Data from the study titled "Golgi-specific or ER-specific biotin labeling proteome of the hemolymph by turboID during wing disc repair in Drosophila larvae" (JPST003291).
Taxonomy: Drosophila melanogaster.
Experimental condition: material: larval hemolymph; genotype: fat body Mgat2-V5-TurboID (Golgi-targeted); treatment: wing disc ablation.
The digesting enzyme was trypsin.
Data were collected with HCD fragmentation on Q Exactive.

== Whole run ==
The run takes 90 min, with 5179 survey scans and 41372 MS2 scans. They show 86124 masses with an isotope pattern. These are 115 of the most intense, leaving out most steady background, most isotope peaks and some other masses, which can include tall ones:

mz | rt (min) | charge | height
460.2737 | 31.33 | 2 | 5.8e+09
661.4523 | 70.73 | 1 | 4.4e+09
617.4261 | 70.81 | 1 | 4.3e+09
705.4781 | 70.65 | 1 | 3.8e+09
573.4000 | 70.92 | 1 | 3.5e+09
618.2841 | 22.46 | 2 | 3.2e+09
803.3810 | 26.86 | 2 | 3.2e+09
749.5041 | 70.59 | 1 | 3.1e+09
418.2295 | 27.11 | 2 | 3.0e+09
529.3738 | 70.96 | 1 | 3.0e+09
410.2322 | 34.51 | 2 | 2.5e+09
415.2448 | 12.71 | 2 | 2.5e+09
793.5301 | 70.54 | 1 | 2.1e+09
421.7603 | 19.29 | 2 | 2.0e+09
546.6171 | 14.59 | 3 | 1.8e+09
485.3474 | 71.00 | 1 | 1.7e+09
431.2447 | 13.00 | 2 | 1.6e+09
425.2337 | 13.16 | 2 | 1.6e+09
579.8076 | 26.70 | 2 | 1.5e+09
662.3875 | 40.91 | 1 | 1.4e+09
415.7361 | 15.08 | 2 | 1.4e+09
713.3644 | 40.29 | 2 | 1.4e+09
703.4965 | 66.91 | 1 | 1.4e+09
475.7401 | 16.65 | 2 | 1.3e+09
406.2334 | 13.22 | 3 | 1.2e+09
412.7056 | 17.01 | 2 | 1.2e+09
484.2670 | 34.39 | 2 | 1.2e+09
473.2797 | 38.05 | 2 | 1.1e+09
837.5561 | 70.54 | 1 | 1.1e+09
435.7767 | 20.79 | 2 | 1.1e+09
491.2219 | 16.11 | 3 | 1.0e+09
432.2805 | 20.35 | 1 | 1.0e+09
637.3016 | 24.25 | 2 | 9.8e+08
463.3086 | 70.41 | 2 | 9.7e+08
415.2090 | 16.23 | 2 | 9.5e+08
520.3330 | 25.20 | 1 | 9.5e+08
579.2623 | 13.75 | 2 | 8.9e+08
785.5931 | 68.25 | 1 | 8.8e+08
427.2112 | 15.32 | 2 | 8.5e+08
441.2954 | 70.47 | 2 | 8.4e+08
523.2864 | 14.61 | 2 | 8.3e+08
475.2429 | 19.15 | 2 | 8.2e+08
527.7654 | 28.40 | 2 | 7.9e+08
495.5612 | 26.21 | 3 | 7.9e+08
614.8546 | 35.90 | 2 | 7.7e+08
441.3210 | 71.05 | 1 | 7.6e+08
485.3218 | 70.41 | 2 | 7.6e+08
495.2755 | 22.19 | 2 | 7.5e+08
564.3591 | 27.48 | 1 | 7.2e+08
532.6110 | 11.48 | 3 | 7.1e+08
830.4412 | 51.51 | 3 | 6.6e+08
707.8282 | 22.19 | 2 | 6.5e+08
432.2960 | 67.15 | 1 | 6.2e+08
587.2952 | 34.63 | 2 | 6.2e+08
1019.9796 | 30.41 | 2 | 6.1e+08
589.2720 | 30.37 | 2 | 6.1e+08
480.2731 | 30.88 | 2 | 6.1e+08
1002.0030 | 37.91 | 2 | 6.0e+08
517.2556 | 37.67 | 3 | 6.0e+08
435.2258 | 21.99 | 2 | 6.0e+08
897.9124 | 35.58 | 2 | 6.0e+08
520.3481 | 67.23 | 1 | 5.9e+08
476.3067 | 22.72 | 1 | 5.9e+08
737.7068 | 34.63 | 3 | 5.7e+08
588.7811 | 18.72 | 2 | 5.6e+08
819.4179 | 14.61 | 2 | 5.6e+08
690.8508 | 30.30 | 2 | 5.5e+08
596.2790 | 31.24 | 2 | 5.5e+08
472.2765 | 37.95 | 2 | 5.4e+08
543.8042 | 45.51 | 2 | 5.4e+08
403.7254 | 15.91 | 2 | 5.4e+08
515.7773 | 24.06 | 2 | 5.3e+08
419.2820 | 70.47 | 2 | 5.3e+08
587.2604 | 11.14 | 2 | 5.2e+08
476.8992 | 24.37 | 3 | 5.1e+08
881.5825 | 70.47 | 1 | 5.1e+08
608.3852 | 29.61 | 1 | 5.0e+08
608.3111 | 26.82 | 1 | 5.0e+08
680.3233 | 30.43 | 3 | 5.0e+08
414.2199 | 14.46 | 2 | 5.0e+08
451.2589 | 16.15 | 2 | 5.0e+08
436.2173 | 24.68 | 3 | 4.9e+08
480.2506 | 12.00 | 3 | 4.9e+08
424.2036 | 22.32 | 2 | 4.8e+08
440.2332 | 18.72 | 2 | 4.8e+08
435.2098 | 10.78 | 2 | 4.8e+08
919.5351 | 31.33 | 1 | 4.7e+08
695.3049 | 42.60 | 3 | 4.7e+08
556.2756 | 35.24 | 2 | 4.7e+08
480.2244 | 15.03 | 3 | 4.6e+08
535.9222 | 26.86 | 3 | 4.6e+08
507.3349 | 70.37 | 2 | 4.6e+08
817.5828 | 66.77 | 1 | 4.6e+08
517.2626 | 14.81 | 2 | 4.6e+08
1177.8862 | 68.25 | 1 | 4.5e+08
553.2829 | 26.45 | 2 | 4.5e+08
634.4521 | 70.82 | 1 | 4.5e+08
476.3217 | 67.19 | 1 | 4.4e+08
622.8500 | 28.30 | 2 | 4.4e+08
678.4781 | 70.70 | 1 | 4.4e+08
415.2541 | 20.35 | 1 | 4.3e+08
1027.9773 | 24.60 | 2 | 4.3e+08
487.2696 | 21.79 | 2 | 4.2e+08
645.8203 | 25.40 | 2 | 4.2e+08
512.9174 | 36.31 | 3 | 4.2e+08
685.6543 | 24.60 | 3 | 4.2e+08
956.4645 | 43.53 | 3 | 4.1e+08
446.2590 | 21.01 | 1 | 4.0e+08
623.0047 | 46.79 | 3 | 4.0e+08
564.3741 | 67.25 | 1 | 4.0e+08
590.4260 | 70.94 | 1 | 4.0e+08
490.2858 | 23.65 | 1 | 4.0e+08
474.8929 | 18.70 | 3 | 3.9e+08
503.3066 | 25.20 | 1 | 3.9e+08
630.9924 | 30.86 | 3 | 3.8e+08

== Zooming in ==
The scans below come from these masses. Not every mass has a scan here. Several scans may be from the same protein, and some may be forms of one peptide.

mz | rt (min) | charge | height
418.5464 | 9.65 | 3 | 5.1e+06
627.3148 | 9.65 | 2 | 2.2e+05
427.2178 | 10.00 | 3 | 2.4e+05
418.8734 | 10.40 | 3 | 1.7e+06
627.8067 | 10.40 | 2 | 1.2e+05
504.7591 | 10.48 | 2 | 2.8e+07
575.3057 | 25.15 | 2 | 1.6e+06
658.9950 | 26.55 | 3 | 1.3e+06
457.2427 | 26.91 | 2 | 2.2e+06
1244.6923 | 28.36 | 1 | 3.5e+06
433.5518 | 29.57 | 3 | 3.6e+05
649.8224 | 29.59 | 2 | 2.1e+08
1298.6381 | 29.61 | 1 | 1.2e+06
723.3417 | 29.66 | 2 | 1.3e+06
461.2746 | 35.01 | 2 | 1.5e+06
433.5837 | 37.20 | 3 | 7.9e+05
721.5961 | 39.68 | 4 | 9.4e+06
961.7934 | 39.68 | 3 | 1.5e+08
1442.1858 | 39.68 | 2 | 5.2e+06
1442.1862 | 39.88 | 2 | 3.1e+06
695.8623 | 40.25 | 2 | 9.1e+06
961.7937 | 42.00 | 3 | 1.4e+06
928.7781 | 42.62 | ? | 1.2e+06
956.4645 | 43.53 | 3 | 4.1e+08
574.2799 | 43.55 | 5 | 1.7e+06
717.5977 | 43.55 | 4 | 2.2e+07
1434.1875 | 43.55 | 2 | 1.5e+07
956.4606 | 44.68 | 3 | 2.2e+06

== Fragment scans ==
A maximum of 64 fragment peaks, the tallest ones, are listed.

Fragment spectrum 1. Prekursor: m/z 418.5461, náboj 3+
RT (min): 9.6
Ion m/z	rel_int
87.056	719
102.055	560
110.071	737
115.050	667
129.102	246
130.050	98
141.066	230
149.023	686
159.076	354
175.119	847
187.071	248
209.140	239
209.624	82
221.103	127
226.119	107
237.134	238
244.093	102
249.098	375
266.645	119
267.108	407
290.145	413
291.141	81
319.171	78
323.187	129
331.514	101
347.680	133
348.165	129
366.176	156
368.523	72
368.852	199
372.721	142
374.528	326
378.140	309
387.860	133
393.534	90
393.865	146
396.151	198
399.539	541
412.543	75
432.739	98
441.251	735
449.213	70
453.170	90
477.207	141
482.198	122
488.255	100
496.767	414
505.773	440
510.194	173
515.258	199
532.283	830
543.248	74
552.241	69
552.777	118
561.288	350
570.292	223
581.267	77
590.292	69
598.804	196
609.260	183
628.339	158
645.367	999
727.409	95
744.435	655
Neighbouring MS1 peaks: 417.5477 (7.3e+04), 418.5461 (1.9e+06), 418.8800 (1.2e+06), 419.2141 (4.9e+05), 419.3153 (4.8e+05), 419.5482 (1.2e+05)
Peptide candidates:
1. GGEEHVLNKDR (confidence 99%)
Protein: Larval serum protein 2 (Lsp2, Q24388)
Fragment annotation: y1 (175.119); y2 (290.145); y3++ (209.624); y4 (532.283); y4++ (266.645); y5 (645.367); y5++ (323.187); y6 (744.435); y6++ (372.721); y7++ (441.251); y8++ (505.773); y9++ (570.292); y10++ (598.804); y10+++ (399.539); b2 (115.050); b3 (244.093); b5 (510.194); b6 (609.260); y4-NH3 (515.258); y5-NH3 (628.339); y6-NH3 (727.409); y7-NH3++ (432.739); y8-H2O++ (496.767); y9-H2O++ (561.288); y10-NH3++ (590.292); a2 (87.056); a5 (482.198); a6 (581.267); p-H2O+++ (412.543); int. GE-CO (159.076); int. GE (187.071); int. HV-CO (209.140); int. HV (237.134); int. EH-H2O (249.098); int. EH (267.108); int. EHV-H2O (348.165); int. EHV (366.176); int. EEH-H2O (378.140); int. EEH (396.151); int. GEEH (453.170); E immonium (102.055); H immonium (110.071)

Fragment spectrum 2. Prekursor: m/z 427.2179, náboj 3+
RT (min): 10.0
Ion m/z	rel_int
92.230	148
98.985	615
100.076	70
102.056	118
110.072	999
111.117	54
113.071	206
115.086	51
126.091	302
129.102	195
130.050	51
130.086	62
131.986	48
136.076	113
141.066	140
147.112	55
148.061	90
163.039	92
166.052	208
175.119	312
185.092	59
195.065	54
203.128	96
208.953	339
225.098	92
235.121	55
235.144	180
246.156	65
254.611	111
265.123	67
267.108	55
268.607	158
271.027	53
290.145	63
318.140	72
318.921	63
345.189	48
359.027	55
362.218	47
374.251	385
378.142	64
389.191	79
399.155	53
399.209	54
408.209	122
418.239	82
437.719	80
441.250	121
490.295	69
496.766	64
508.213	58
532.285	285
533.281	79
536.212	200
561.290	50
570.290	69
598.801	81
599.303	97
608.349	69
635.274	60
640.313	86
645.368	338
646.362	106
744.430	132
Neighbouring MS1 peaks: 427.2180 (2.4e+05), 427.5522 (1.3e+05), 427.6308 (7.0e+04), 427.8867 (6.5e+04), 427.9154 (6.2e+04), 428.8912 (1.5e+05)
Relative to scan 1, the neutral mass is about 26.02 Da heavier. The peaks in common include that scan's y1, y2, y4, y5, y6, y7++, y9++ and y10++. Shifted by that mass: that scan's b2 to 141.066, b5 to 536.212, b6 to 635.274.
Peptide candidates:
1. (+26.02)-GGEEHVLNKDR (confidence 85%)
Protein: Larval serum protein 2 (Lsp2, Q24388)
Fragment annotation: y1 (175.119); y2 (290.145); y3 (418.239); y4 (532.285); y5 (645.368); y6 (744.430); y7++ (441.250); y9++ (570.290); y10++ (598.801); b2 (141.066); b4 (399.155); b5 (536.212); b5++ (268.607); b6 (635.274); b6++ (318.140); y8-H2O++ (496.766); y9-H2O++ (561.290); a2 (113.071); a5 (508.213); int. EH (267.108); E immonium (102.056); H immonium (110.072); y10++ iso1 (599.303)

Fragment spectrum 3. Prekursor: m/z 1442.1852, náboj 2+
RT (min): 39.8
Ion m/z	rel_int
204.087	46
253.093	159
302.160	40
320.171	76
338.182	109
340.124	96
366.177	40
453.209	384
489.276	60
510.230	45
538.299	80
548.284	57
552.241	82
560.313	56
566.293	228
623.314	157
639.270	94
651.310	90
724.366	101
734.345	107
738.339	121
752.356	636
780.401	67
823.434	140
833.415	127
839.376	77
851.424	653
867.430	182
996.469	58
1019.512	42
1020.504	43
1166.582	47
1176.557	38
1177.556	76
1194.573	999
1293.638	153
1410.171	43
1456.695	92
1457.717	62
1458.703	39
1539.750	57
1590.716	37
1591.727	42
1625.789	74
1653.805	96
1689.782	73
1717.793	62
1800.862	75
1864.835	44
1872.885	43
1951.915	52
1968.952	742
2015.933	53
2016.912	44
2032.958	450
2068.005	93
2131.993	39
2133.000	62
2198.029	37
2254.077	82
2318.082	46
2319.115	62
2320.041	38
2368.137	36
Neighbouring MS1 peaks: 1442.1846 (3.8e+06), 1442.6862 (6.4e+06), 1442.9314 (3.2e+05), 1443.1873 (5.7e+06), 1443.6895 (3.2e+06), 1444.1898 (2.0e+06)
Peptide candidates:
1. LSHDLGEVPAFNM(+15.99)YVPTESGYASNLR (confidence 99%)
Protein: Larval serum protein 2 (Lsp2, Q24388)
Fragment annotation: y4 (489.276); y5 (560.313); y7 (780.401); y8 (867.430); y9 (996.469); y11 (1194.573); y12 (1293.638); y13 (1456.695); y15 (1717.793); y16 (1864.835); y18 (2032.958); y19 (2131.993); y21 (2318.082); b3 (338.182); b4 (453.209); b5 (566.293); b6 (623.314); b7 (752.356); b8 (851.424); b10 (1019.512); b11 (1166.582); b14 (1590.716); b15 (1689.782); b18 (2016.912); y11-H2O (1176.557); y11-NH3 (1177.556); y14-CH4SO (1539.750); y16-CH4SO (1800.862); y18-CH4SO (1968.952); y18-NH3 (2015.933); y19-CH4SO (2068.005); y21-CH4SO (2254.077); b3-H2O (320.171); b5-H2O (548.284); b7-H2O (734.345); b8-H2O (833.415); b15-CH4SO (1625.789); a5 (538.299); a7 (724.366); a8 (823.434); int. HD (253.093); int. SHD (340.124); int. HDL (366.177); b14 iso1 (1591.727); y19 iso1 (2133.000)

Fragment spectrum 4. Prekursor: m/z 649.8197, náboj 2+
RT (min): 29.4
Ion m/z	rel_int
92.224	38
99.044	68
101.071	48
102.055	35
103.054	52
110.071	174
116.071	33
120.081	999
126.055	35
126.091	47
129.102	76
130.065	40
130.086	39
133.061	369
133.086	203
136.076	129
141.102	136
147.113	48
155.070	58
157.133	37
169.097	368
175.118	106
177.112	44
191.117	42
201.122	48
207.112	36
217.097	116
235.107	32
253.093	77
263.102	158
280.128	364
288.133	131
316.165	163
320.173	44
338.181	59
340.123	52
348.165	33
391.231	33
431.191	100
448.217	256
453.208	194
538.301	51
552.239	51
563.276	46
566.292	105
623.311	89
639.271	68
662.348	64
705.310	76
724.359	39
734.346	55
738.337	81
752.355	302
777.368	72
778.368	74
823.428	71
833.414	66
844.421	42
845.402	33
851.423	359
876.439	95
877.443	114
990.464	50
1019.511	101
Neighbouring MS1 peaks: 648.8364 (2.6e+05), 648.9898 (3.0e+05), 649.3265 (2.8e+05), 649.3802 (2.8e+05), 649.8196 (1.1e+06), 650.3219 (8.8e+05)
Against scan 3, the neutral mass is about 1584.73 Da lighter. Recurring here: that scan's b3, b4, b5, b6, b7, b8 and b10. Shifted by that mass: that scan's y15 to 133.061 (y1 here), y18 to 448.217 (y4 here).
Peptide candidates:
1. LSHDLGEVPAFN (confidence 99%)
Protein: Larval serum protein 2 (Lsp2, Q24388)
Fragment annotation: y1 (133.061); y2 (280.128); y4 (448.217); b2 (201.122); b3 (338.181); b4 (453.208); b5 (566.292); b6 (623.311); b7 (752.355); b8 (851.423); b10 (1019.511); y2-NH3 (263.102); y4-NH3 (431.191); b3-H2O (320.173); b7-H2O (734.346); b8-H2O (833.414); a5 (538.301); a7 (724.359); a8 (823.428); int. PA-CO (141.102); int. PA (169.097); int. HD (253.093); int. PAF (316.165); int. SHD (340.123); E immonium (102.055); H immonium (110.071); F immonium (120.081)

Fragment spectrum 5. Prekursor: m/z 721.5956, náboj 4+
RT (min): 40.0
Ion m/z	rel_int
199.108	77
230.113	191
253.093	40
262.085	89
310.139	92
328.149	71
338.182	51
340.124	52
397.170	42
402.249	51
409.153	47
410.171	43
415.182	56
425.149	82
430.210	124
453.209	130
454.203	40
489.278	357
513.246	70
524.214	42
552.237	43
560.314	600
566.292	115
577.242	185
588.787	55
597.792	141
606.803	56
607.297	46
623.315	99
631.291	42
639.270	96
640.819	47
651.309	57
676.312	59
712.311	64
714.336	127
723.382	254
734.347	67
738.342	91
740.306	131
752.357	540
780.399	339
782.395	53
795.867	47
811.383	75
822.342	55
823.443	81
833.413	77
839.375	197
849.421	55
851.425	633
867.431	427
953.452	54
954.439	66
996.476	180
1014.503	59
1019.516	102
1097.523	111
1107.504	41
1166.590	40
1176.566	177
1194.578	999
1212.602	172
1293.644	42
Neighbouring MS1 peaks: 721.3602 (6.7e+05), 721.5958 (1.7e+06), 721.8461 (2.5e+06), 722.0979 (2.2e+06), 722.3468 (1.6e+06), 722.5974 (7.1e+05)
The same neutral mass as scan 3, in a different charge state and at about the same time. Recurring here: that scan's b11, y4, y5, y7, y8, y9, y11 and y12.
Peptide candidates:
1. LSHDLGEVPAFNM(+15.99)YVPTESGYASNLR (confidence 99%)
Protein: Larval serum protein 2 (Lsp2, Q24388)
Fragment annotation: y3 (402.249); y4 (489.278); y5 (560.314); y6 (723.382); y7 (780.399); y8 (867.431); y9 (996.476); y10 (1097.523); y11 (1194.578); y11++ (597.792); y12 (1293.644); b3 (338.182); b4 (453.209); b5 (566.292); b6 (623.315); b7 (752.357); b8 (851.425); b10 (1019.516); b11 (1166.590); b12++ (640.819); b13++ (714.336); b14++ (795.867); y8-H2O (849.421); y11-H2O (1176.566); y11-H2O++ (588.787); b7-H2O (734.347); b8-H2O (833.413); int. PT (199.108); int. HD (253.093); int. NM(+15.99) (262.085); int. PTE-H2O (310.139); int. PTE (328.149); int. SHD (340.124); int. FNM(+15.99) (409.153); int. DLGE (415.182); int. NM(+15.99)Y (425.149); int. PAFN (430.210); int. NM(+15.99)YV (524.214); int. PAFNM(+15.99) (577.242); int. PAFNM(+15.99)Y (740.306)

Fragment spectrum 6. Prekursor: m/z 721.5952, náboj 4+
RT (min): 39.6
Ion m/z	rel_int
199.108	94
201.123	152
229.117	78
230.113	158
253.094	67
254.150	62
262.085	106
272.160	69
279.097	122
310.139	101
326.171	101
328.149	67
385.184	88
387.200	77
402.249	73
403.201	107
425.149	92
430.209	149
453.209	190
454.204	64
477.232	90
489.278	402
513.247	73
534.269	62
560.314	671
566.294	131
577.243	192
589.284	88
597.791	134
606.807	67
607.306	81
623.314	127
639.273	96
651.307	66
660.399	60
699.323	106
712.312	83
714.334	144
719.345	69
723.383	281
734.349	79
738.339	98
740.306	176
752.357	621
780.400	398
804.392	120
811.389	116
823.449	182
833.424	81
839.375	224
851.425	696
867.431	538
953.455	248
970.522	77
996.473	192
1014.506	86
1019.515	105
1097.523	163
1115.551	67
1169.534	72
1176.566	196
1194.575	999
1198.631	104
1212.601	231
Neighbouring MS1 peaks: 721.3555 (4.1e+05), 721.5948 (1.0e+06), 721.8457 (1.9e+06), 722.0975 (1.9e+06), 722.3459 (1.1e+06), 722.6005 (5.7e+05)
Same precursor as scan 5 and at about the same time. The peaks in common include that scan's y5, y6, y7, y8, y9, y10, y11 and y11++.
Peptide candidates:
1. LSHDLGEVPAFNM(+15.99)YVPTESGYASNLR (confidence 99%)
Protein: Larval serum protein 2 (Lsp2, Q24388)
Fragment annotation: y3 (402.249); y4 (489.278); y5 (560.314); y6 (723.383); y7 (780.400); y8 (867.431); y9 (996.473); y10 (1097.523); y11 (1194.575); y11++ (597.791); b2 (201.123); b4 (453.209); b5 (566.294); b6 (623.314); b7 (752.357); b8 (851.425); b10 (1019.515); b13++ (714.334); y11-H2O (1176.566); b7-H2O (734.349); int. PT (199.108); int. DL (229.117); int. HD (253.094); int. NM(+15.99) (262.085); int. PTE-H2O (310.139); int. EVP (326.171); int. PTE (328.149); int. NM(+15.99)Y (425.149); int. PAFN (430.209); int. PAFNM(+15.99) (577.243); int. PAFNM(+15.99)Y (740.306)

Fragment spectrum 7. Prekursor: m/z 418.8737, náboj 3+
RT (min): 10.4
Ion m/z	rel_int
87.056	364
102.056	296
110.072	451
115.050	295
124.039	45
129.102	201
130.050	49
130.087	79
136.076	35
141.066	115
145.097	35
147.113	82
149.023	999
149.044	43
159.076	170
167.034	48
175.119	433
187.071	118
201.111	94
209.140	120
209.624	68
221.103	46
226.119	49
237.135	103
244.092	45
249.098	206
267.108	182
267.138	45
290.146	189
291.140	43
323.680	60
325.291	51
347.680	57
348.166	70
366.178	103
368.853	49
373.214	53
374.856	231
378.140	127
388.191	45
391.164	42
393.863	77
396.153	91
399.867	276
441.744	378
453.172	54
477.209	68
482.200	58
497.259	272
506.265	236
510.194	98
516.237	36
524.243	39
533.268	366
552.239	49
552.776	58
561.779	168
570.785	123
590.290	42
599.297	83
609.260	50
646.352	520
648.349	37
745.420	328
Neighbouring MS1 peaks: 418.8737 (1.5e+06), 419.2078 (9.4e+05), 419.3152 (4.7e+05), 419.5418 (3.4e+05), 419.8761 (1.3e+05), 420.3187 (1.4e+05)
Relative to scan 1, this peptide measures about 0.98 Da heavier. Recurring here: scan 1's b2, b3, b5, b6, y1, y2 and y3++. Shifted by that mass, divided by the ion's charge: scan 1's y4 to 533.268, y4++ to 267.138, y5 to 646.352, y5++ to 323.680, y6 to 745.420.
Peptide candidates:
1. GGEEHVLN(+0.98)KDR (confidence 99%)
Protein: Larval serum protein 2 (Lsp2, Q24388)
Fragment annotation: y1 (175.119); y2 (290.146); y3++ (209.624); y4 (533.268); y4++ (267.138); y5 (646.352); y5++ (323.680); y6 (745.420); y6++ (373.214); y7++ (441.744); y8++ (506.265); y9++ (570.785); y10++ (599.297); y10+++ (399.867); b2 (115.050); b3 (244.092); b5 (510.194); b6 (609.260); y3-NH3++ (201.111); y4-NH3 (516.237); y8-H2O++ (497.259); y9-H2O++ (561.779); y10-H2O++ (590.290); a2 (87.056); a5 (482.200); int. GE-CO (159.076); int. GE (187.071); int. HV-CO (209.140); int. HV (237.135); int. EH-H2O (249.098); int. EH (267.108); int. EHV-H2O (348.166); int. EHV (366.178); int. EEH-H2O (378.140); int. EEH (396.153); int. GEEH (453.172); E immonium (102.056); H immonium (110.072)

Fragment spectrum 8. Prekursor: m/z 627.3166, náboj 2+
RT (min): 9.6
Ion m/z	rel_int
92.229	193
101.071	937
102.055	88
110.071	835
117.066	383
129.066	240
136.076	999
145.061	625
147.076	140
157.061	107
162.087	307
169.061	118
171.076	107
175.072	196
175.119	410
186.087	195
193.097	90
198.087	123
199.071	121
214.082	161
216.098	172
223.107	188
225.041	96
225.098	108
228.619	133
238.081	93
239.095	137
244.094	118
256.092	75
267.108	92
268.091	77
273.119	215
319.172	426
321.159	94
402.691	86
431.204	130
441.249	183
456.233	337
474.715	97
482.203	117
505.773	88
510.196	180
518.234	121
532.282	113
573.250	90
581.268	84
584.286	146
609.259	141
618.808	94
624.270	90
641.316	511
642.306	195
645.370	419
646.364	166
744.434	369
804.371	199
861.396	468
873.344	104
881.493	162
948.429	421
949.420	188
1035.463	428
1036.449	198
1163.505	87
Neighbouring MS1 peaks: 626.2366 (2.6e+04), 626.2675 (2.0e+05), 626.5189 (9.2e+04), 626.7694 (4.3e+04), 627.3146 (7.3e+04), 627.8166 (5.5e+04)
Same neutral mass as scan 1, in a different charge state and at about the same time. Recurring here: that scan's b5, b6, y1, y4, y5, y6, y7++ and y8++.
Peptide candidates:
1. GGEEHVLNKDR (confidence 99%)
Protein: Larval serum protein 2 (Lsp2, Q24388)
Fragment annotation: y1 (175.119); y4 (532.282); y5 (645.370); y6 (744.434); y7 (881.493); y7++ (441.249); y8++ (505.773); b3 (244.094); b5 (510.196); b6 (609.259); y2-NH3 (273.119); a3 (216.098); a5 (482.203); a6 (581.268); p-NH3++ (618.808); E immonium (102.055); H immonium (110.071)

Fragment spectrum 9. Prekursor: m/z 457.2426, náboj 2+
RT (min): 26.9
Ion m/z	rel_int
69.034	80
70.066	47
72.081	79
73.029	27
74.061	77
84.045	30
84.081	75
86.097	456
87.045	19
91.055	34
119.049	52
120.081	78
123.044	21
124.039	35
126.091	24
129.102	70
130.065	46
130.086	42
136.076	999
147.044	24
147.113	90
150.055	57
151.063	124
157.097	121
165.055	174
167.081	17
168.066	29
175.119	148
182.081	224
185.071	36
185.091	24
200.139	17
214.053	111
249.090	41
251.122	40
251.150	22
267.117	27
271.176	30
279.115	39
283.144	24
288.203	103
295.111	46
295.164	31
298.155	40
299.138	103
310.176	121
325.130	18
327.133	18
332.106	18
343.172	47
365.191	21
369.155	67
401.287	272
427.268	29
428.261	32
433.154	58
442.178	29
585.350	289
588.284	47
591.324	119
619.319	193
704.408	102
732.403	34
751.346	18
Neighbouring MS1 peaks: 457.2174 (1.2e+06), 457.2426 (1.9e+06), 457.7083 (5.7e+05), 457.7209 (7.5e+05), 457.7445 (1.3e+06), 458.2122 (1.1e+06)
Peptide candidates: none found

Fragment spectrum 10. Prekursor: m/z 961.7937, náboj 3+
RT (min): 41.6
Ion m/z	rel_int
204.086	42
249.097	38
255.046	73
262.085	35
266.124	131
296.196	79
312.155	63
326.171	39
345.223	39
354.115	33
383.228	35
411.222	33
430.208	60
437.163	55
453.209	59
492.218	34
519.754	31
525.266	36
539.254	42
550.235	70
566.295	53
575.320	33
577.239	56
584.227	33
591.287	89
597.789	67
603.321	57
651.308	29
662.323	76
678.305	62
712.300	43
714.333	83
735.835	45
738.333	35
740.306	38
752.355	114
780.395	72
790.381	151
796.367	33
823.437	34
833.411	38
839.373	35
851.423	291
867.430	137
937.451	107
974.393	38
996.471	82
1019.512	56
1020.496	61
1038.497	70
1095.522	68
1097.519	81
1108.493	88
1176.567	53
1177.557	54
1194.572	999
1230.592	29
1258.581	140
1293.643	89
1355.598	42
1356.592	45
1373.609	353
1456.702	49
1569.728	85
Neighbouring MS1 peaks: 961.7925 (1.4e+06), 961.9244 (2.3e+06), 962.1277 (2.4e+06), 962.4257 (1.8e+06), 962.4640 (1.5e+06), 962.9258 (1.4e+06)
The same neutral mass as scan 3, in a different charge state, but 2 min later. Recurring here: scan 3's b8, b10, y7, y8, y9, y11, y12 and y13.
Peptide candidates:
1. LSHDLGEVPAFNM(+15.99)YVPTESGYASNLR (confidence 99%)
Protein: Larval serum protein 2 (Lsp2, Q24388)
Fragment annotation: y7 (780.395); y8 (867.430); y9 (996.471); y10 (1097.519); y11 (1194.572); y11++ (597.789); y12 (1293.643); y13 (1456.702); b4 (453.209); b5 (566.295); b7 (752.355); b8 (851.423); b10 (1019.512); b13++ (714.333); y11-H2O (1176.567); b8-H2O (833.411); int. NM(+15.99) (262.085); int. EVP (326.171); int. PAFN (430.208); int. ESGY (437.163); int. PAFNM(+15.99) (577.239); int. PAFNM(+15.99)Y (740.306)

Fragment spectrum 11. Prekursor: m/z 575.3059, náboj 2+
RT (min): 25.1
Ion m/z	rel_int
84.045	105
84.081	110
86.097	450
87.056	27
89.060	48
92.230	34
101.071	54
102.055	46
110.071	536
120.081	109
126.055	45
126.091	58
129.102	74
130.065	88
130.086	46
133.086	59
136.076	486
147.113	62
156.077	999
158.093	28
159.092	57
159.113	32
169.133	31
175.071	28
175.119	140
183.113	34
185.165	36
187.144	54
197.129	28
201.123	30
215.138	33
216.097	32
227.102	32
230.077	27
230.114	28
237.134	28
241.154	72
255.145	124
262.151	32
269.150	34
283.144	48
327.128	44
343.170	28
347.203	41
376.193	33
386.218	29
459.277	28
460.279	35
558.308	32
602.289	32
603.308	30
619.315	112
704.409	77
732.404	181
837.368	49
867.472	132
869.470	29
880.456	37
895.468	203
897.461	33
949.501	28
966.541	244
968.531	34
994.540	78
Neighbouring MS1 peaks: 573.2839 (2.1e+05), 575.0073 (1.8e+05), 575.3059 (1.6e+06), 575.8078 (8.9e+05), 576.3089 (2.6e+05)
Peptide candidates:
1. RGELYLYVH (confidence 95%)
Protein: Larval serum protein 2 (Lsp2, Q24388)
Fragment annotation: y1 (156.077); y2 (255.145); b3 (343.170); b5 (619.315); b6 (732.404); b7 (895.468); b8 (994.540); y2-H2O (237.134); b5-NH3 (602.289); a6 (704.409); a7 (867.472); a8 (966.541); E-H2O immonium (84.045); L/I immonium (86.097); E immonium (102.055); H immonium (110.071); Y immonium (136.076)

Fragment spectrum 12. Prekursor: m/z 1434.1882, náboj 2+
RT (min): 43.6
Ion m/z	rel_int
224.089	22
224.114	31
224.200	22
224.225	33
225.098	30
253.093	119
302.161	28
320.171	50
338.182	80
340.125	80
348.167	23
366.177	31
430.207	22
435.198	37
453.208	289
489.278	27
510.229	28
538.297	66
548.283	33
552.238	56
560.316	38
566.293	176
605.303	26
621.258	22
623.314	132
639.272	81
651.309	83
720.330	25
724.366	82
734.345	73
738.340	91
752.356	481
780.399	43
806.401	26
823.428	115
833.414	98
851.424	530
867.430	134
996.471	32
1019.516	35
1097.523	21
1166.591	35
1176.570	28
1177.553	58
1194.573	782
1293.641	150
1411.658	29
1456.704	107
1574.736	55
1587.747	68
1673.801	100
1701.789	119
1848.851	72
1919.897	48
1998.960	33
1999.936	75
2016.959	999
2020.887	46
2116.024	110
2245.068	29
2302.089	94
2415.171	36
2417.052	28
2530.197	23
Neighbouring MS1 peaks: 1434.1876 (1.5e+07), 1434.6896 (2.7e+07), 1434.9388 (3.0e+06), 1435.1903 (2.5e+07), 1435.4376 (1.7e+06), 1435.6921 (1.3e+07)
Against scan 6, this peptide measures about 15.99 Da lighter. Shared peaks include scan 6's b10, y4, y5, y7, y8, y9, y10 and y11.
Peptide candidates:
1. LSHDLGEVPAFNMYVPTESGYASNLR (confidence 99%)
Protein: Larval serum protein 2 (Lsp2, Q24388)
Fragment annotation: y4 (489.278); y5 (560.316); y7 (780.399); y8 (867.430); y9 (996.471); y10 (1097.523); y11 (1194.573); y12 (1293.641); y13 (1456.704); y14 (1587.747); y15 (1701.789); y16 (1848.851); y17 (1919.897); y18 (2016.959); y19 (2116.024); y20 (2245.068); y21 (2302.089); y22 (2415.171); y23 (2530.197); b3 (338.182); b4 (453.208); b5 (566.293); b6 (623.314); b7 (752.356); b8 (851.424); b10 (1019.516); b11 (1166.591); b13 (1411.658); b14 (1574.736); b15 (1673.801); y11-H2O (1176.570); y11-NH3 (1177.553); y18-NH3 (1999.936); b3-H2O (320.171); b4-H2O (435.198); b5-H2O (548.283); b6-H2O (605.303); b7-H2O (734.345); b8-H2O (833.414); a5 (538.297); a7 (724.366); a8 (823.428); int. SH (225.098); int. HD (253.093); int. SHD (340.125); int. HDL (366.177); int. PAFN (430.207)

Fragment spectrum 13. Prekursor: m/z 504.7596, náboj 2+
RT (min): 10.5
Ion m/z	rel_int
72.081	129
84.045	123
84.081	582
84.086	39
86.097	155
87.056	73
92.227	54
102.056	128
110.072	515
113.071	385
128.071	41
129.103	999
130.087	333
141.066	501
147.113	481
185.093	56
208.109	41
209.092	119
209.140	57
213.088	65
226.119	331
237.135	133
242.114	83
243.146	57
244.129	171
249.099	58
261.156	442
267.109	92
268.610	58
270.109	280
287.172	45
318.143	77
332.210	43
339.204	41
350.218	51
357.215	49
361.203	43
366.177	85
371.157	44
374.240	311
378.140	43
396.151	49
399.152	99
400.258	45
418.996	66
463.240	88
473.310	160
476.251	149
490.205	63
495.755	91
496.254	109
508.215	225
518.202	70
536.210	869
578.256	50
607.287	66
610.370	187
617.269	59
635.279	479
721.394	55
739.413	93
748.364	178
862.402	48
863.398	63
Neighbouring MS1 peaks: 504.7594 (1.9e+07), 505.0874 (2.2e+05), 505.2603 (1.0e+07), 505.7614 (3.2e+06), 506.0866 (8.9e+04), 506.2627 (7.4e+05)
Against scan 2, the neutral mass is about 271.13 Da lighter. Shared peaks include that scan's b2, b4, b5, b5++, b6 and b6++. Moved by the same mass, divided by the ion's charge: scan 2's y3 to 147.113 (y1 here), y4 to 261.156 (y2 here), y5 to 374.240 (y3 here), y6 to 473.310 (y4 here), y10++ to 463.240 (y8++ here).
Peptide candidates:
1. (+26.02)-GGEEHVLNK (confidence 90%)
Protein: Larval serum protein 2 (Lsp2, Q24388)
Fragment annotation: y1 (147.113); y2 (261.156); y3 (374.240); y4 (473.310); y5 (610.370); y6 (739.413); y8++ (463.240); b1 (84.045); b2 (141.066); b3 (270.109); b4 (399.152); b5 (536.210); b5++ (268.610); b6 (635.279); b6++ (318.143); b7 (748.364); b8 (862.402); y1-H2O (129.103); y1-NH3 (130.087); y2-H2O (243.146); y2-NH3 (244.129); y3-NH3 (357.215); y6-H2O (721.394); y6-H2O++ (361.203); b5-H2O (518.202); b6-H2O (617.269); a2 (113.071); a3 (242.114); a4 (371.157); a5 (508.215); a6 (607.287); p-H2O++ (495.755); int. HV-CO (209.140); int. HV (237.135); int. EH-H2O (249.099); int. EH (267.109); int. HVL (350.218); int. EHV (366.177); int. EEH-H2O (378.140); int. EEH (396.151); V immonium (72.081); K-NH3 immonium (84.081); L/I immonium (86.097); N immonium (87.056); E immonium (102.056); H immonium (110.072); p-H2O++ iso1 (496.254)

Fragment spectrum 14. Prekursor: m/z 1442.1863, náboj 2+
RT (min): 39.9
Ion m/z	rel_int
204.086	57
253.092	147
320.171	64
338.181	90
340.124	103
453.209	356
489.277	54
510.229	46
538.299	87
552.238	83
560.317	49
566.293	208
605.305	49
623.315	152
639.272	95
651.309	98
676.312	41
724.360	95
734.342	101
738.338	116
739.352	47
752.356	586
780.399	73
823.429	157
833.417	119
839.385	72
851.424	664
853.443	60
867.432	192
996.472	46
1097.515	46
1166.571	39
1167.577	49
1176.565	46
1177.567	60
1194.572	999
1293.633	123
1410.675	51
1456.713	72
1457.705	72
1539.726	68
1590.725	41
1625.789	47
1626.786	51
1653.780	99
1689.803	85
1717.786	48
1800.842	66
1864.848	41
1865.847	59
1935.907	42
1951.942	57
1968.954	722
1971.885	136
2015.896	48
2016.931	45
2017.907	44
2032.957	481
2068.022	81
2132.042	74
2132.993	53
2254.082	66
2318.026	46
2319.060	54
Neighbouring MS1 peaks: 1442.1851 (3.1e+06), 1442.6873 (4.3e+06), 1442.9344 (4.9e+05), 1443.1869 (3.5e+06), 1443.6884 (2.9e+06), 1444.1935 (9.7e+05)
Same neutral mass as scan 10, in a different charge state, but 2 min earlier. Recurring here: scan 10's b8, y7, y8, y9, y10, y11, y12 and y13.
Peptide candidates:
1. LSHDLGEVPAFNM(+15.99)YVPTESGYASNLR (confidence 99%)
Protein: Larval serum protein 2 (Lsp2, Q24388)
Fragment annotation: y4 (489.277); y5 (560.317); y7 (780.399); y8 (867.432); y9 (996.472); y10 (1097.515); y11 (1194.572); y12 (1293.633); y13 (1456.713); y15 (1717.786); y16 (1864.848); y17 (1935.907); y18 (2032.957); b3 (338.181); b4 (453.209); b5 (566.293); b6 (623.315); b7 (752.356); b8 (851.424); b11 (1166.571); b14 (1590.725); b15 (1689.803); b18 (2016.931); y11-H2O (1176.565); y15-CH4SO (1653.780); y16-CH4SO (1800.842); y18-CH4SO (1968.954); y18-NH3 (2015.896); y19-CH4SO (2068.022); y21-CH4SO (2254.082); b3-H2O (320.171); b6-H2O (605.305); b7-H2O (734.342); b8-H2O (833.417); b15-CH4SO (1625.789); a5 (538.299); a7 (724.360); a8 (823.429); int. HD (253.092); int. SHD (340.124); b11 iso1 (1167.577); y11-H2O iso1 (1177.567); y13 iso1 (1457.705); b15-CH4SO iso1 (1626.786); y16 iso1 (1865.847)

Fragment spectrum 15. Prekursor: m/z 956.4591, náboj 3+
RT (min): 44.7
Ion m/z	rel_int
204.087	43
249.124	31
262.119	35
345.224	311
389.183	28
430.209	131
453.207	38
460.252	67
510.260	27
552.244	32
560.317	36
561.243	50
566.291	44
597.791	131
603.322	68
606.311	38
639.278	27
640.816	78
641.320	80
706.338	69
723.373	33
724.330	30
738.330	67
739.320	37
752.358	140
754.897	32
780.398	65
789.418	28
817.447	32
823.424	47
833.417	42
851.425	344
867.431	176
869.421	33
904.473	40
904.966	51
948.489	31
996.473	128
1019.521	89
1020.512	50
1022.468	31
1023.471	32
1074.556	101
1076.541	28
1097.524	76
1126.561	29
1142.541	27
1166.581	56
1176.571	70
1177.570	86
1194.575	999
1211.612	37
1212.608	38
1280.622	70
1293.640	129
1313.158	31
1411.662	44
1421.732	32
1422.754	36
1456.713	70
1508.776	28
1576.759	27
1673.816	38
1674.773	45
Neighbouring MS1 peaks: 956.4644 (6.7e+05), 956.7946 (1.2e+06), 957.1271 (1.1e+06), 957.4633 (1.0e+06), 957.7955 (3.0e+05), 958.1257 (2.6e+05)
Same neutral mass as scan 12, at another charge. Shared peaks include scan 12's y5, y7, y8, y9, y10, y11, y12 and y13.
Peptide candidates:
1. LSHDLGEVPAFNMYVPTESGYASNLR (confidence 99%)
Protein: Larval serum protein 2 (Lsp2, Q24388)
Fragment annotation: y5 (560.317); y6 (723.373); y7 (780.398); y8 (867.431); y9 (996.473); y10 (1097.524); y11 (1194.575); y11++ (597.791); y12 (1293.640); y13 (1456.713); b4 (453.207); b5 (566.291); b7 (752.358); b8 (851.425); b9 (948.489); b10 (1019.521); b10++ (510.260); b11 (1166.581); b12 (1280.622); b12++ (640.816); b13 (1411.662); b13++ (706.338); b15 (1673.816); y11-H2O (1176.571); y21-H2O++ (1142.541); b8-H2O (833.417); int. FN (262.119); int. PAFN (430.209); b12++ iso1 (641.320); y11-H2O iso1 (1177.570)

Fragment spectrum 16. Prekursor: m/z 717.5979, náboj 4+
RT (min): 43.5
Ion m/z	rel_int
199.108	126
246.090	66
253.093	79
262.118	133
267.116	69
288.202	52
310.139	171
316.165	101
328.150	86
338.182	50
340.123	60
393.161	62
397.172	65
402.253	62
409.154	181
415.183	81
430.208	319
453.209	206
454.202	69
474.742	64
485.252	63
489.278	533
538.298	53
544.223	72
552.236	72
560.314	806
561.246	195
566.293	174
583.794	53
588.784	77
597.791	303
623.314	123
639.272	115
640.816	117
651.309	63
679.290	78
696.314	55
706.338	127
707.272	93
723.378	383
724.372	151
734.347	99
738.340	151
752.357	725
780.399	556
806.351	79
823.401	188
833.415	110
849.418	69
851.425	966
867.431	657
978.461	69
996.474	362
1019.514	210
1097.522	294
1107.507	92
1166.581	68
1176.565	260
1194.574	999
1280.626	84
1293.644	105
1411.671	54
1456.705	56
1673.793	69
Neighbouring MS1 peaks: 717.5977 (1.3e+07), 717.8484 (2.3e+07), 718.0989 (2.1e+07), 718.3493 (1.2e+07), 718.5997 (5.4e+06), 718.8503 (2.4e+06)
The same neutral mass as scan 12, in a different charge state and at about the same time. Recurring here: scan 12's y5, y7, y8, y9, y10, y11, y12 and y13.
Peptide candidates:
1. LSHDLGEVPAFNMYVPTESGYASNLR (confidence 99%)
Protein: Larval serum protein 2 (Lsp2, Q24388)
Fragment annotation: y2 (288.202); y4 (489.278); y5 (560.314); y6 (723.378); y7 (780.399); y8 (867.431); y9 (996.474); y10 (1097.522); y11 (1194.574); y11++ (597.791); y12 (1293.644); y13 (1456.705); b3 (338.182); b4 (453.209); b5 (566.293); b6 (623.314); b7 (752.357); b8 (851.425); b9++ (474.742); b10 (1019.514); b11 (1166.581); b11++ (583.794); b12 (1280.626); b12++ (640.816); b13 (1411.671); b13++ (706.338); b15 (1673.793); y8-H2O (849.418); y9-H2O (978.461); y11-H2O (1176.565); y11-H2O++ (588.784); b7-H2O (734.347); b8-H2O (833.415); a5 (538.298); int. PT (199.108); int. NM (246.090); int. HD (253.093); int. FN (262.118); int. PTE-H2O (310.139); int. PAF (316.165); int. PTE (328.150); int. SHD (340.123); int. FNM (393.161); int. NMY (409.154); int. DLGE (415.183); int. PAFN (430.208); int. PAFNM (561.246)

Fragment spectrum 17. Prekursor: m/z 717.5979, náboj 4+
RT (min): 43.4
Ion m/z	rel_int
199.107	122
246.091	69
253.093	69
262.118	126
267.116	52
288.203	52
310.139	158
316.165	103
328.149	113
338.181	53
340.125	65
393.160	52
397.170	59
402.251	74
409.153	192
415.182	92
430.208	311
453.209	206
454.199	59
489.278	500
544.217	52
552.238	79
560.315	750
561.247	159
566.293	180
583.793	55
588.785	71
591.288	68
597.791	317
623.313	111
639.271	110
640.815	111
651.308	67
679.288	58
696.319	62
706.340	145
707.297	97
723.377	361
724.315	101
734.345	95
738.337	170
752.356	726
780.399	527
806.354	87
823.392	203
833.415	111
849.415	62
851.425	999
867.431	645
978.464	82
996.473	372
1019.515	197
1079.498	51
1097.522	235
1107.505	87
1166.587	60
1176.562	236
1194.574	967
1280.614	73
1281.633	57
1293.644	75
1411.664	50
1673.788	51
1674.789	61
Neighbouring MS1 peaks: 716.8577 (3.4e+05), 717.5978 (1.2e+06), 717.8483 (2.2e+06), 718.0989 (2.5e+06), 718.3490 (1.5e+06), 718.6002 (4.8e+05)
Same precursor as scan 16 and at about the same time. Shared peaks include that scan's y6, y7, y8, y9, y10, y11, y11++ and y12.
Peptide candidates:
1. LSHDLGEVPAFNMYVPTESGYASNLR (confidence 99%)
Protein: Larval serum protein 2 (Lsp2, Q24388)
Fragment annotation: y2 (288.203); y4 (489.278); y5 (560.315); y6 (723.377); y7 (780.399); y8 (867.431); y9 (996.473); y10 (1097.522); y11 (1194.574); y11++ (597.791); y12 (1293.644); b3 (338.181); b4 (453.209); b5 (566.293); b6 (623.313); b7 (752.356); b8 (851.425); b10 (1019.515); b11 (1166.587); b11++ (583.793); b12 (1280.614); b12++ (640.815); b13 (1411.664); b13++ (706.340); b15 (1673.788); y8-H2O (849.415); y9-H2O (978.464); y11-H2O (1176.562); y11-H2O++ (588.785); b7-H2O (734.345); b8-H2O (833.415); int. PT (199.107); int. NM (246.091); int. HD (253.093); int. FN (262.118); int. PTE-H2O (310.139); int. PAF (316.165); int. PTE (328.149); int. SHD (340.125); int. FNM (393.160); int. NMY (409.153); int. DLGE (415.182); int. PAFN (430.208); int. PAFNM (561.247); int. PAFNMY (724.315); b15 iso1 (1674.789)

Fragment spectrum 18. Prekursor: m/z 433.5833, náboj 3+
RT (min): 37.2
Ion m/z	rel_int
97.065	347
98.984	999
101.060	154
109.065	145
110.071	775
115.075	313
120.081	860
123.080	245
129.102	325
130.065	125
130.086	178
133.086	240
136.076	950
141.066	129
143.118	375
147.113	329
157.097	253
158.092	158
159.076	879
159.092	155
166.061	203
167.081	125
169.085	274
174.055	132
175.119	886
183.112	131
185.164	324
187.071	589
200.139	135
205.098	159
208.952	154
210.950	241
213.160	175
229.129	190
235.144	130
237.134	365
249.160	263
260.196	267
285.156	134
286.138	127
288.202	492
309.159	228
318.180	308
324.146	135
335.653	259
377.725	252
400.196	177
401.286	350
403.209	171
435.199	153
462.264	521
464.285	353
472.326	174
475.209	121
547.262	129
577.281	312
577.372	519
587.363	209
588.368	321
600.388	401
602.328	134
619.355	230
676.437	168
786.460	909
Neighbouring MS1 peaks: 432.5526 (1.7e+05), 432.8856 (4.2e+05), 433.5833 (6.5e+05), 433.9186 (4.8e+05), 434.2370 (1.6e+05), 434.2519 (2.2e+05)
Peptide candidates:
1. LYVHWQLLAR (confidence 99%)
Protein: Larval serum protein 2 (Lsp2, Q24388)
Fragment annotation: y1 (175.119); y4 (472.326); y5 (600.388); y6 (786.460); y7++ (462.264); y1-NH3 (158.092); y2-NH3 (229.129); a2 (249.160); int. YVH (400.196); H immonium (110.071); Y immonium (136.076); W immonium (159.092)

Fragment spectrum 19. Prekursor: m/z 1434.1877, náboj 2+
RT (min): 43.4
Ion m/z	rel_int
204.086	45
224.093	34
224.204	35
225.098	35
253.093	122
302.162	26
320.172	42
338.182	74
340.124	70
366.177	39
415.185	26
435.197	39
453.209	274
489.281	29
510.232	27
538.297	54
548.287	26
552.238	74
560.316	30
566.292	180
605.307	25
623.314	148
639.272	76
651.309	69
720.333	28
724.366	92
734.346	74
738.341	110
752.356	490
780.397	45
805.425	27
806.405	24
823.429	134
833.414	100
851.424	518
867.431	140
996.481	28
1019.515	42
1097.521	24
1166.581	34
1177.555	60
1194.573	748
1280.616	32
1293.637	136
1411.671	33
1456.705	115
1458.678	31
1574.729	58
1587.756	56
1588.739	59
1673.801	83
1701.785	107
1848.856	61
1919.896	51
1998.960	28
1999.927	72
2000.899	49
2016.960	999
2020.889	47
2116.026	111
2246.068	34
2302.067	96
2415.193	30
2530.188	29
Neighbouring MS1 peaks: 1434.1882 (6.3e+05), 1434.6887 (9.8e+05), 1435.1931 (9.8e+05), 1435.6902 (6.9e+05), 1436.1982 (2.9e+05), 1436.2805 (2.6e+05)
Same precursor as scan 12 and at about the same time. The peaks in common include scan 12's y14, y15, y16, y17, y18, y19, y21 and y23.
Peptide candidates:
1. LSHDLGEVPAFNMYVPTESGYASNLR (confidence 99%)
Protein: Larval serum protein 2 (Lsp2, Q24388)
Fragment annotation: y4 (489.281); y5 (560.316); y7 (780.397); y8 (867.431); y9 (996.481); y10 (1097.521); y11 (1194.573); y12 (1293.637); y13 (1456.705); y14 (1587.756); y15 (1701.785); y16 (1848.856); y17 (1919.896); y18 (2016.960); y19 (2116.026); y21 (2302.067); y23 (2530.188); b3 (338.182); b4 (453.209); b5 (566.292); b6 (623.314); b7 (752.356); b8 (851.424); b10 (1019.515); b11 (1166.581); b12 (1280.616); b13 (1411.671); b14 (1574.729); b15 (1673.801); y11-NH3 (1177.555); y18-NH3 (1999.927); b3-H2O (320.172); b4-H2O (435.197); b5-H2O (548.287); b6-H2O (605.307); b7-H2O (734.346); b8-H2O (833.414); a5 (538.297); a7 (724.366); a8 (823.429); int. SH (225.098); int. HD (253.093); int. SHD (340.124); int. HDL (366.177); int. DLGE (415.185)

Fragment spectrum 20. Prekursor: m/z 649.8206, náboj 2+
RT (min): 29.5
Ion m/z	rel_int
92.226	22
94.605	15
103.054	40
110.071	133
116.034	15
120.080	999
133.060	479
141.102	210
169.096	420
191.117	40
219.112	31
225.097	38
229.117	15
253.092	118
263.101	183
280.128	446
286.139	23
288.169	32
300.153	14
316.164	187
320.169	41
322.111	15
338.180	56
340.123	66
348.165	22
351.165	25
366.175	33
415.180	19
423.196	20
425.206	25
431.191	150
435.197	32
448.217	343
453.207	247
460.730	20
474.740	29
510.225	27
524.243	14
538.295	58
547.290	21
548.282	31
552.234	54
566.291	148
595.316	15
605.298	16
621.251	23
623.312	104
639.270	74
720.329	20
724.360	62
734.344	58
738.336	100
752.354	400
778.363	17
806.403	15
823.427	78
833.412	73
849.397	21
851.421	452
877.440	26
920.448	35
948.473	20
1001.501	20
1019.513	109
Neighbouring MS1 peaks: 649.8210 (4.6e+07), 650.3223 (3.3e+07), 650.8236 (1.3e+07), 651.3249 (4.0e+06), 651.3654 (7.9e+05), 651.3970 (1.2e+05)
The same precursor as scan 4 and at about the same time. Shared peaks include that scan's b5, b6, b7, b8, b10, y1, y2 and y4.
Peptide candidates:
1. LSHDLGEVPAFN (confidence 99%)
Protein: Larval serum protein 2 (Lsp2, Q24388)
Fragment annotation: y1 (133.060); y2 (280.128); y3 (351.165); y4 (448.217); y5 (547.290); b3 (338.180); b4 (453.207); b5 (566.291); b6 (623.312); b7 (752.354); b8 (851.421); b9 (948.473); b9++ (474.740); b10 (1019.513); y1-NH3 (116.034); y2-NH3 (263.101); y4-NH3 (431.191); b3-H2O (320.169); b4-H2O (435.197); b5-H2O (548.282); b6-H2O (605.298); b7-H2O (734.344); b8-H2O (833.412); b10-H2O (1001.501); a5 (538.295); a6 (595.316); a7 (724.360); a8 (823.427); int. PA-CO (141.102); int. PA (169.096); int. AF-CO (191.117); int. AF (219.112); int. SH (225.097); int. DL (229.117); int. HD (253.092); int. DLG (286.139); int. LGE (300.153); int. PAF (316.164); int. SHD-H2O (322.111); int. SHD (340.123); int. HDL (366.175); int. DLGE (415.180); int. HDLG (423.196); H immonium (110.071); F immonium (120.080)

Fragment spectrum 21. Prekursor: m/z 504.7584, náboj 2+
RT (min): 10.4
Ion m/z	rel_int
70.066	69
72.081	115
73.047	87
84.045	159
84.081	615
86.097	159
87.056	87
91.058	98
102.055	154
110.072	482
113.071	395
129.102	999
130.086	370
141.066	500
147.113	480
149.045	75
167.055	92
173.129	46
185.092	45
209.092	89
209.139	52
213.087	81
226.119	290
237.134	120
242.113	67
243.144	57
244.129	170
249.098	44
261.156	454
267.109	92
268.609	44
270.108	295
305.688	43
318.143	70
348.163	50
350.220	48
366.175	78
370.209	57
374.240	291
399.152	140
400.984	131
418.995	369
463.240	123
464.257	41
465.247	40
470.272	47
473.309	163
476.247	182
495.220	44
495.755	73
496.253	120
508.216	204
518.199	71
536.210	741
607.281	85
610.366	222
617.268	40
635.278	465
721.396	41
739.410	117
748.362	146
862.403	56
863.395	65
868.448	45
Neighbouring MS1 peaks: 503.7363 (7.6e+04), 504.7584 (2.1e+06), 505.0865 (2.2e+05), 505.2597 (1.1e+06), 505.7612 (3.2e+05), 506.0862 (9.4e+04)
The same precursor as scan 13 and at about the same time. The peaks in common include scan 13's b8, y1, y2, y3, y4, y5, y6 and y8++.
Peptide candidates:
1. (+26.02)-GGEEHVLNK (confidence 90%)
Protein: Larval serum protein 2 (Lsp2, Q24388)
Fragment annotation: y1 (147.113); y2 (261.156); y3 (374.240); y4 (473.309); y5 (610.366); y5++ (305.688); y6 (739.410); y6++ (370.209); y7 (868.448); y8++ (463.240); b1 (84.045); b2 (141.066); b3 (270.108); b4 (399.152); b5 (536.210); b5++ (268.609); b6 (635.278); b6++ (318.143); b7 (748.362); b8 (862.403); y1-H2O (129.102); y1-NH3 (130.086); y2-H2O (243.144); y2-NH3 (244.129); y6-H2O (721.396); b5-H2O (518.199); b6-H2O (617.268); a2 (113.071); a3 (242.113); a5 (508.216); a6 (607.281); p-H2O++ (495.755); int. HV-CO (209.139); int. HV (237.134); int. EH-H2O (249.098); int. EH (267.109); int. EHV-H2O (348.163); int. HVL (350.220); int. EHV (366.175); int. EEHV (495.220); V immonium (72.081); K-NH3 immonium (84.081); L/I immonium (86.097); N immonium (87.056); E immonium (102.055); H immonium (110.072)

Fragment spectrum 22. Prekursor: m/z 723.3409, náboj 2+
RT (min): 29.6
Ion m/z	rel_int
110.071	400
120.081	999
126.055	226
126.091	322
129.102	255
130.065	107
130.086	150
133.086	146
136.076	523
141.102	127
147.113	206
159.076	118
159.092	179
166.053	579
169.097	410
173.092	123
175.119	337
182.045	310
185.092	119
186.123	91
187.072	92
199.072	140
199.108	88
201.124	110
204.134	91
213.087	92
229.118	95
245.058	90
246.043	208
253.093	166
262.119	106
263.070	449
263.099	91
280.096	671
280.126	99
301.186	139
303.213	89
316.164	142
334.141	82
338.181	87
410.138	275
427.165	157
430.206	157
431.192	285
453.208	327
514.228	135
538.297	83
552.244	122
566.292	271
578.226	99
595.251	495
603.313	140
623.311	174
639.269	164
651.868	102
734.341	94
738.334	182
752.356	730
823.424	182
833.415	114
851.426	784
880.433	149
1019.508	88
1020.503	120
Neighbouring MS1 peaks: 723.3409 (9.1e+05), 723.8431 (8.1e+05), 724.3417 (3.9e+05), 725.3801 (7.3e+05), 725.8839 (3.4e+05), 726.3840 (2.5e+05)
Against scan 6, the neutral mass is about 1437.68 Da lighter. Recurring here: that scan's b2, b4, b5, b6, b7, b8 and b10.
Peptide candidates:
1. LSHDLGEVPAFNM(+15.99) (confidence 99%)
Protein: Larval serum protein 2 (Lsp2, Q24388)
Fragment annotation: y1 (166.053); y2 (280.096); y3 (427.165); y5 (595.251); b2 (201.124); b3 (338.181); b4 (453.208); b5 (566.292); b6 (623.311); b7 (752.356); b8 (851.426); b10 (1019.508); y2-NH3 (263.070); y3-NH3 (410.138); y5-NH3 (578.226); b7-H2O (734.341); b8-H2O (833.415); a5 (538.297); a8 (823.424); int. PA-CO (141.102); int. GE-CO (159.076); int. PA (169.097); int. GE (187.072); int. DL (229.118); int. HD (253.093); int. FN (262.119); int. PAF (316.164); int. PAFN (430.206); H immonium (110.071); F immonium (120.081)

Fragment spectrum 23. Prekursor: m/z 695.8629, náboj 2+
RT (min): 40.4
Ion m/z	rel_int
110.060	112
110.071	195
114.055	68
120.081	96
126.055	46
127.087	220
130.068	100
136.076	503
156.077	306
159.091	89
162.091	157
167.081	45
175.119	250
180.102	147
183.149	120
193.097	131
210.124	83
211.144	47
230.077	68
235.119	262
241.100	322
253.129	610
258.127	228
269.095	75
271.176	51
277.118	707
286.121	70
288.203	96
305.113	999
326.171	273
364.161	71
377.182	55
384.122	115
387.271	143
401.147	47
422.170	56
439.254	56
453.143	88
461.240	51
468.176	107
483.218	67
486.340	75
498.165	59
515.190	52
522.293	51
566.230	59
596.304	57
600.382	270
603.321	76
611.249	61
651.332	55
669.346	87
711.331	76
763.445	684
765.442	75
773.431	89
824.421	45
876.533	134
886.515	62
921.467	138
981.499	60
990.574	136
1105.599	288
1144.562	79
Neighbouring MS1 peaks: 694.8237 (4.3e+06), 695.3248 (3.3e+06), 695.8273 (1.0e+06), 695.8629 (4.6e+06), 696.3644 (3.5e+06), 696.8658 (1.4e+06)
Peptide candidates:
1. (+26.02)-QMDNIYNVVIR (confidence 60%)
Protein: Larval serum protein 2 (Lsp2, Q24388), if the peptide is right
Fragment annotation: y1 (175.119); y2 (288.203); y3 (387.271); y4 (486.340); y5 (600.382); y6 (763.445); y7 (876.533); y8 (990.574); y9 (1105.599); b2 (286.121); b3 (401.147); b4 (515.190); y2-NH3 (271.176); b2-NH3 (269.095); b3-NH3 (384.122); b4-NH3 (498.165); b5-NH3 (611.249); a1 (127.087); a2 (258.127); int. YNV (377.182); Y immonium (136.076)

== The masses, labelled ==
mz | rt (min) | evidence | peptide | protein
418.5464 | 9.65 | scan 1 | GGEEHVLNKDR | Lsp2
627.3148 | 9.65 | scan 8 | GGEEHVLNKDR | Lsp2
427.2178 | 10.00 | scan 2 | (+26.02)-GGEEHVLNKDR | Lsp2
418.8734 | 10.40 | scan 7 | GGEEHVLN(+0.98)KDR | Lsp2
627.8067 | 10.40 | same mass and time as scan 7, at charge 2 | GGEEHVLN(+0.98)KDR | Lsp2
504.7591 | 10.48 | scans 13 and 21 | (+26.02)-GGEEHVLNK | Lsp2
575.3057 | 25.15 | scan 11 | RGELYLYVH | Lsp2
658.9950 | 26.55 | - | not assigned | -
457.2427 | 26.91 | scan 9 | not assigned | -
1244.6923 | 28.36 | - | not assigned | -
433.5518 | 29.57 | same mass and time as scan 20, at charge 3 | LSHDLGEVPAFN | Lsp2
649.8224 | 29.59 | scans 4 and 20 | LSHDLGEVPAFN | Lsp2
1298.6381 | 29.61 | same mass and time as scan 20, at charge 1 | LSHDLGEVPAFN | Lsp2
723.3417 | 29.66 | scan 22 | LSHDLGEVPAFNM(+15.99) | Lsp2
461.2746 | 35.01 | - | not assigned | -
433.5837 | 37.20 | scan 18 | LYVHWQLLAR | Lsp2
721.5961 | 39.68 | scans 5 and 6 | LSHDLGEVPAFNM(+15.99)YVPTESGYASNLR | Lsp2
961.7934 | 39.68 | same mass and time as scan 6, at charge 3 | LSHDLGEVPAFNM(+15.99)YVPTESGYASNLR | Lsp2
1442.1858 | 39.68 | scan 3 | LSHDLGEVPAFNM(+15.99)YVPTESGYASNLR | Lsp2
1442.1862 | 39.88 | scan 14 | LSHDLGEVPAFNM(+15.99)YVPTESGYASNLR | Lsp2
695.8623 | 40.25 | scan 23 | (+26.02)-QMDNIYNVVIR (uncertain) | Lsp2, if the peptide is right
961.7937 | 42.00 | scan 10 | LSHDLGEVPAFNM(+15.99)YVPTESGYASNLR | Lsp2
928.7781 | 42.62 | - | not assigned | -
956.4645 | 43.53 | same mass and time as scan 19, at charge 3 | LSHDLGEVPAFNMYVPTESGYASNLR | Lsp2
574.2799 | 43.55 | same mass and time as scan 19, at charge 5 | LSHDLGEVPAFNMYVPTESGYASNLR | Lsp2
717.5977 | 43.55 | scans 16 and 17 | LSHDLGEVPAFNMYVPTESGYASNLR | Lsp2
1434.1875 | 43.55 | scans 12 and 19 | LSHDLGEVPAFNMYVPTESGYASNLR | Lsp2
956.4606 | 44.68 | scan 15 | LSHDLGEVPAFNMYVPTESGYASNLR | Lsp2

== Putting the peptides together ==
- Scans 1, 2, 3, 4, 5, 6, 7, 8, 10, 11, 12, 13, 14, 15, 16, 17, 18, 19, 20, 21 and 22: 7 peptides of Larval serum protein 2 (Lsp2, Q24388). These scans cover residues 244-269 and 275-300 of its 701 residues. Scan 23 may belong here too.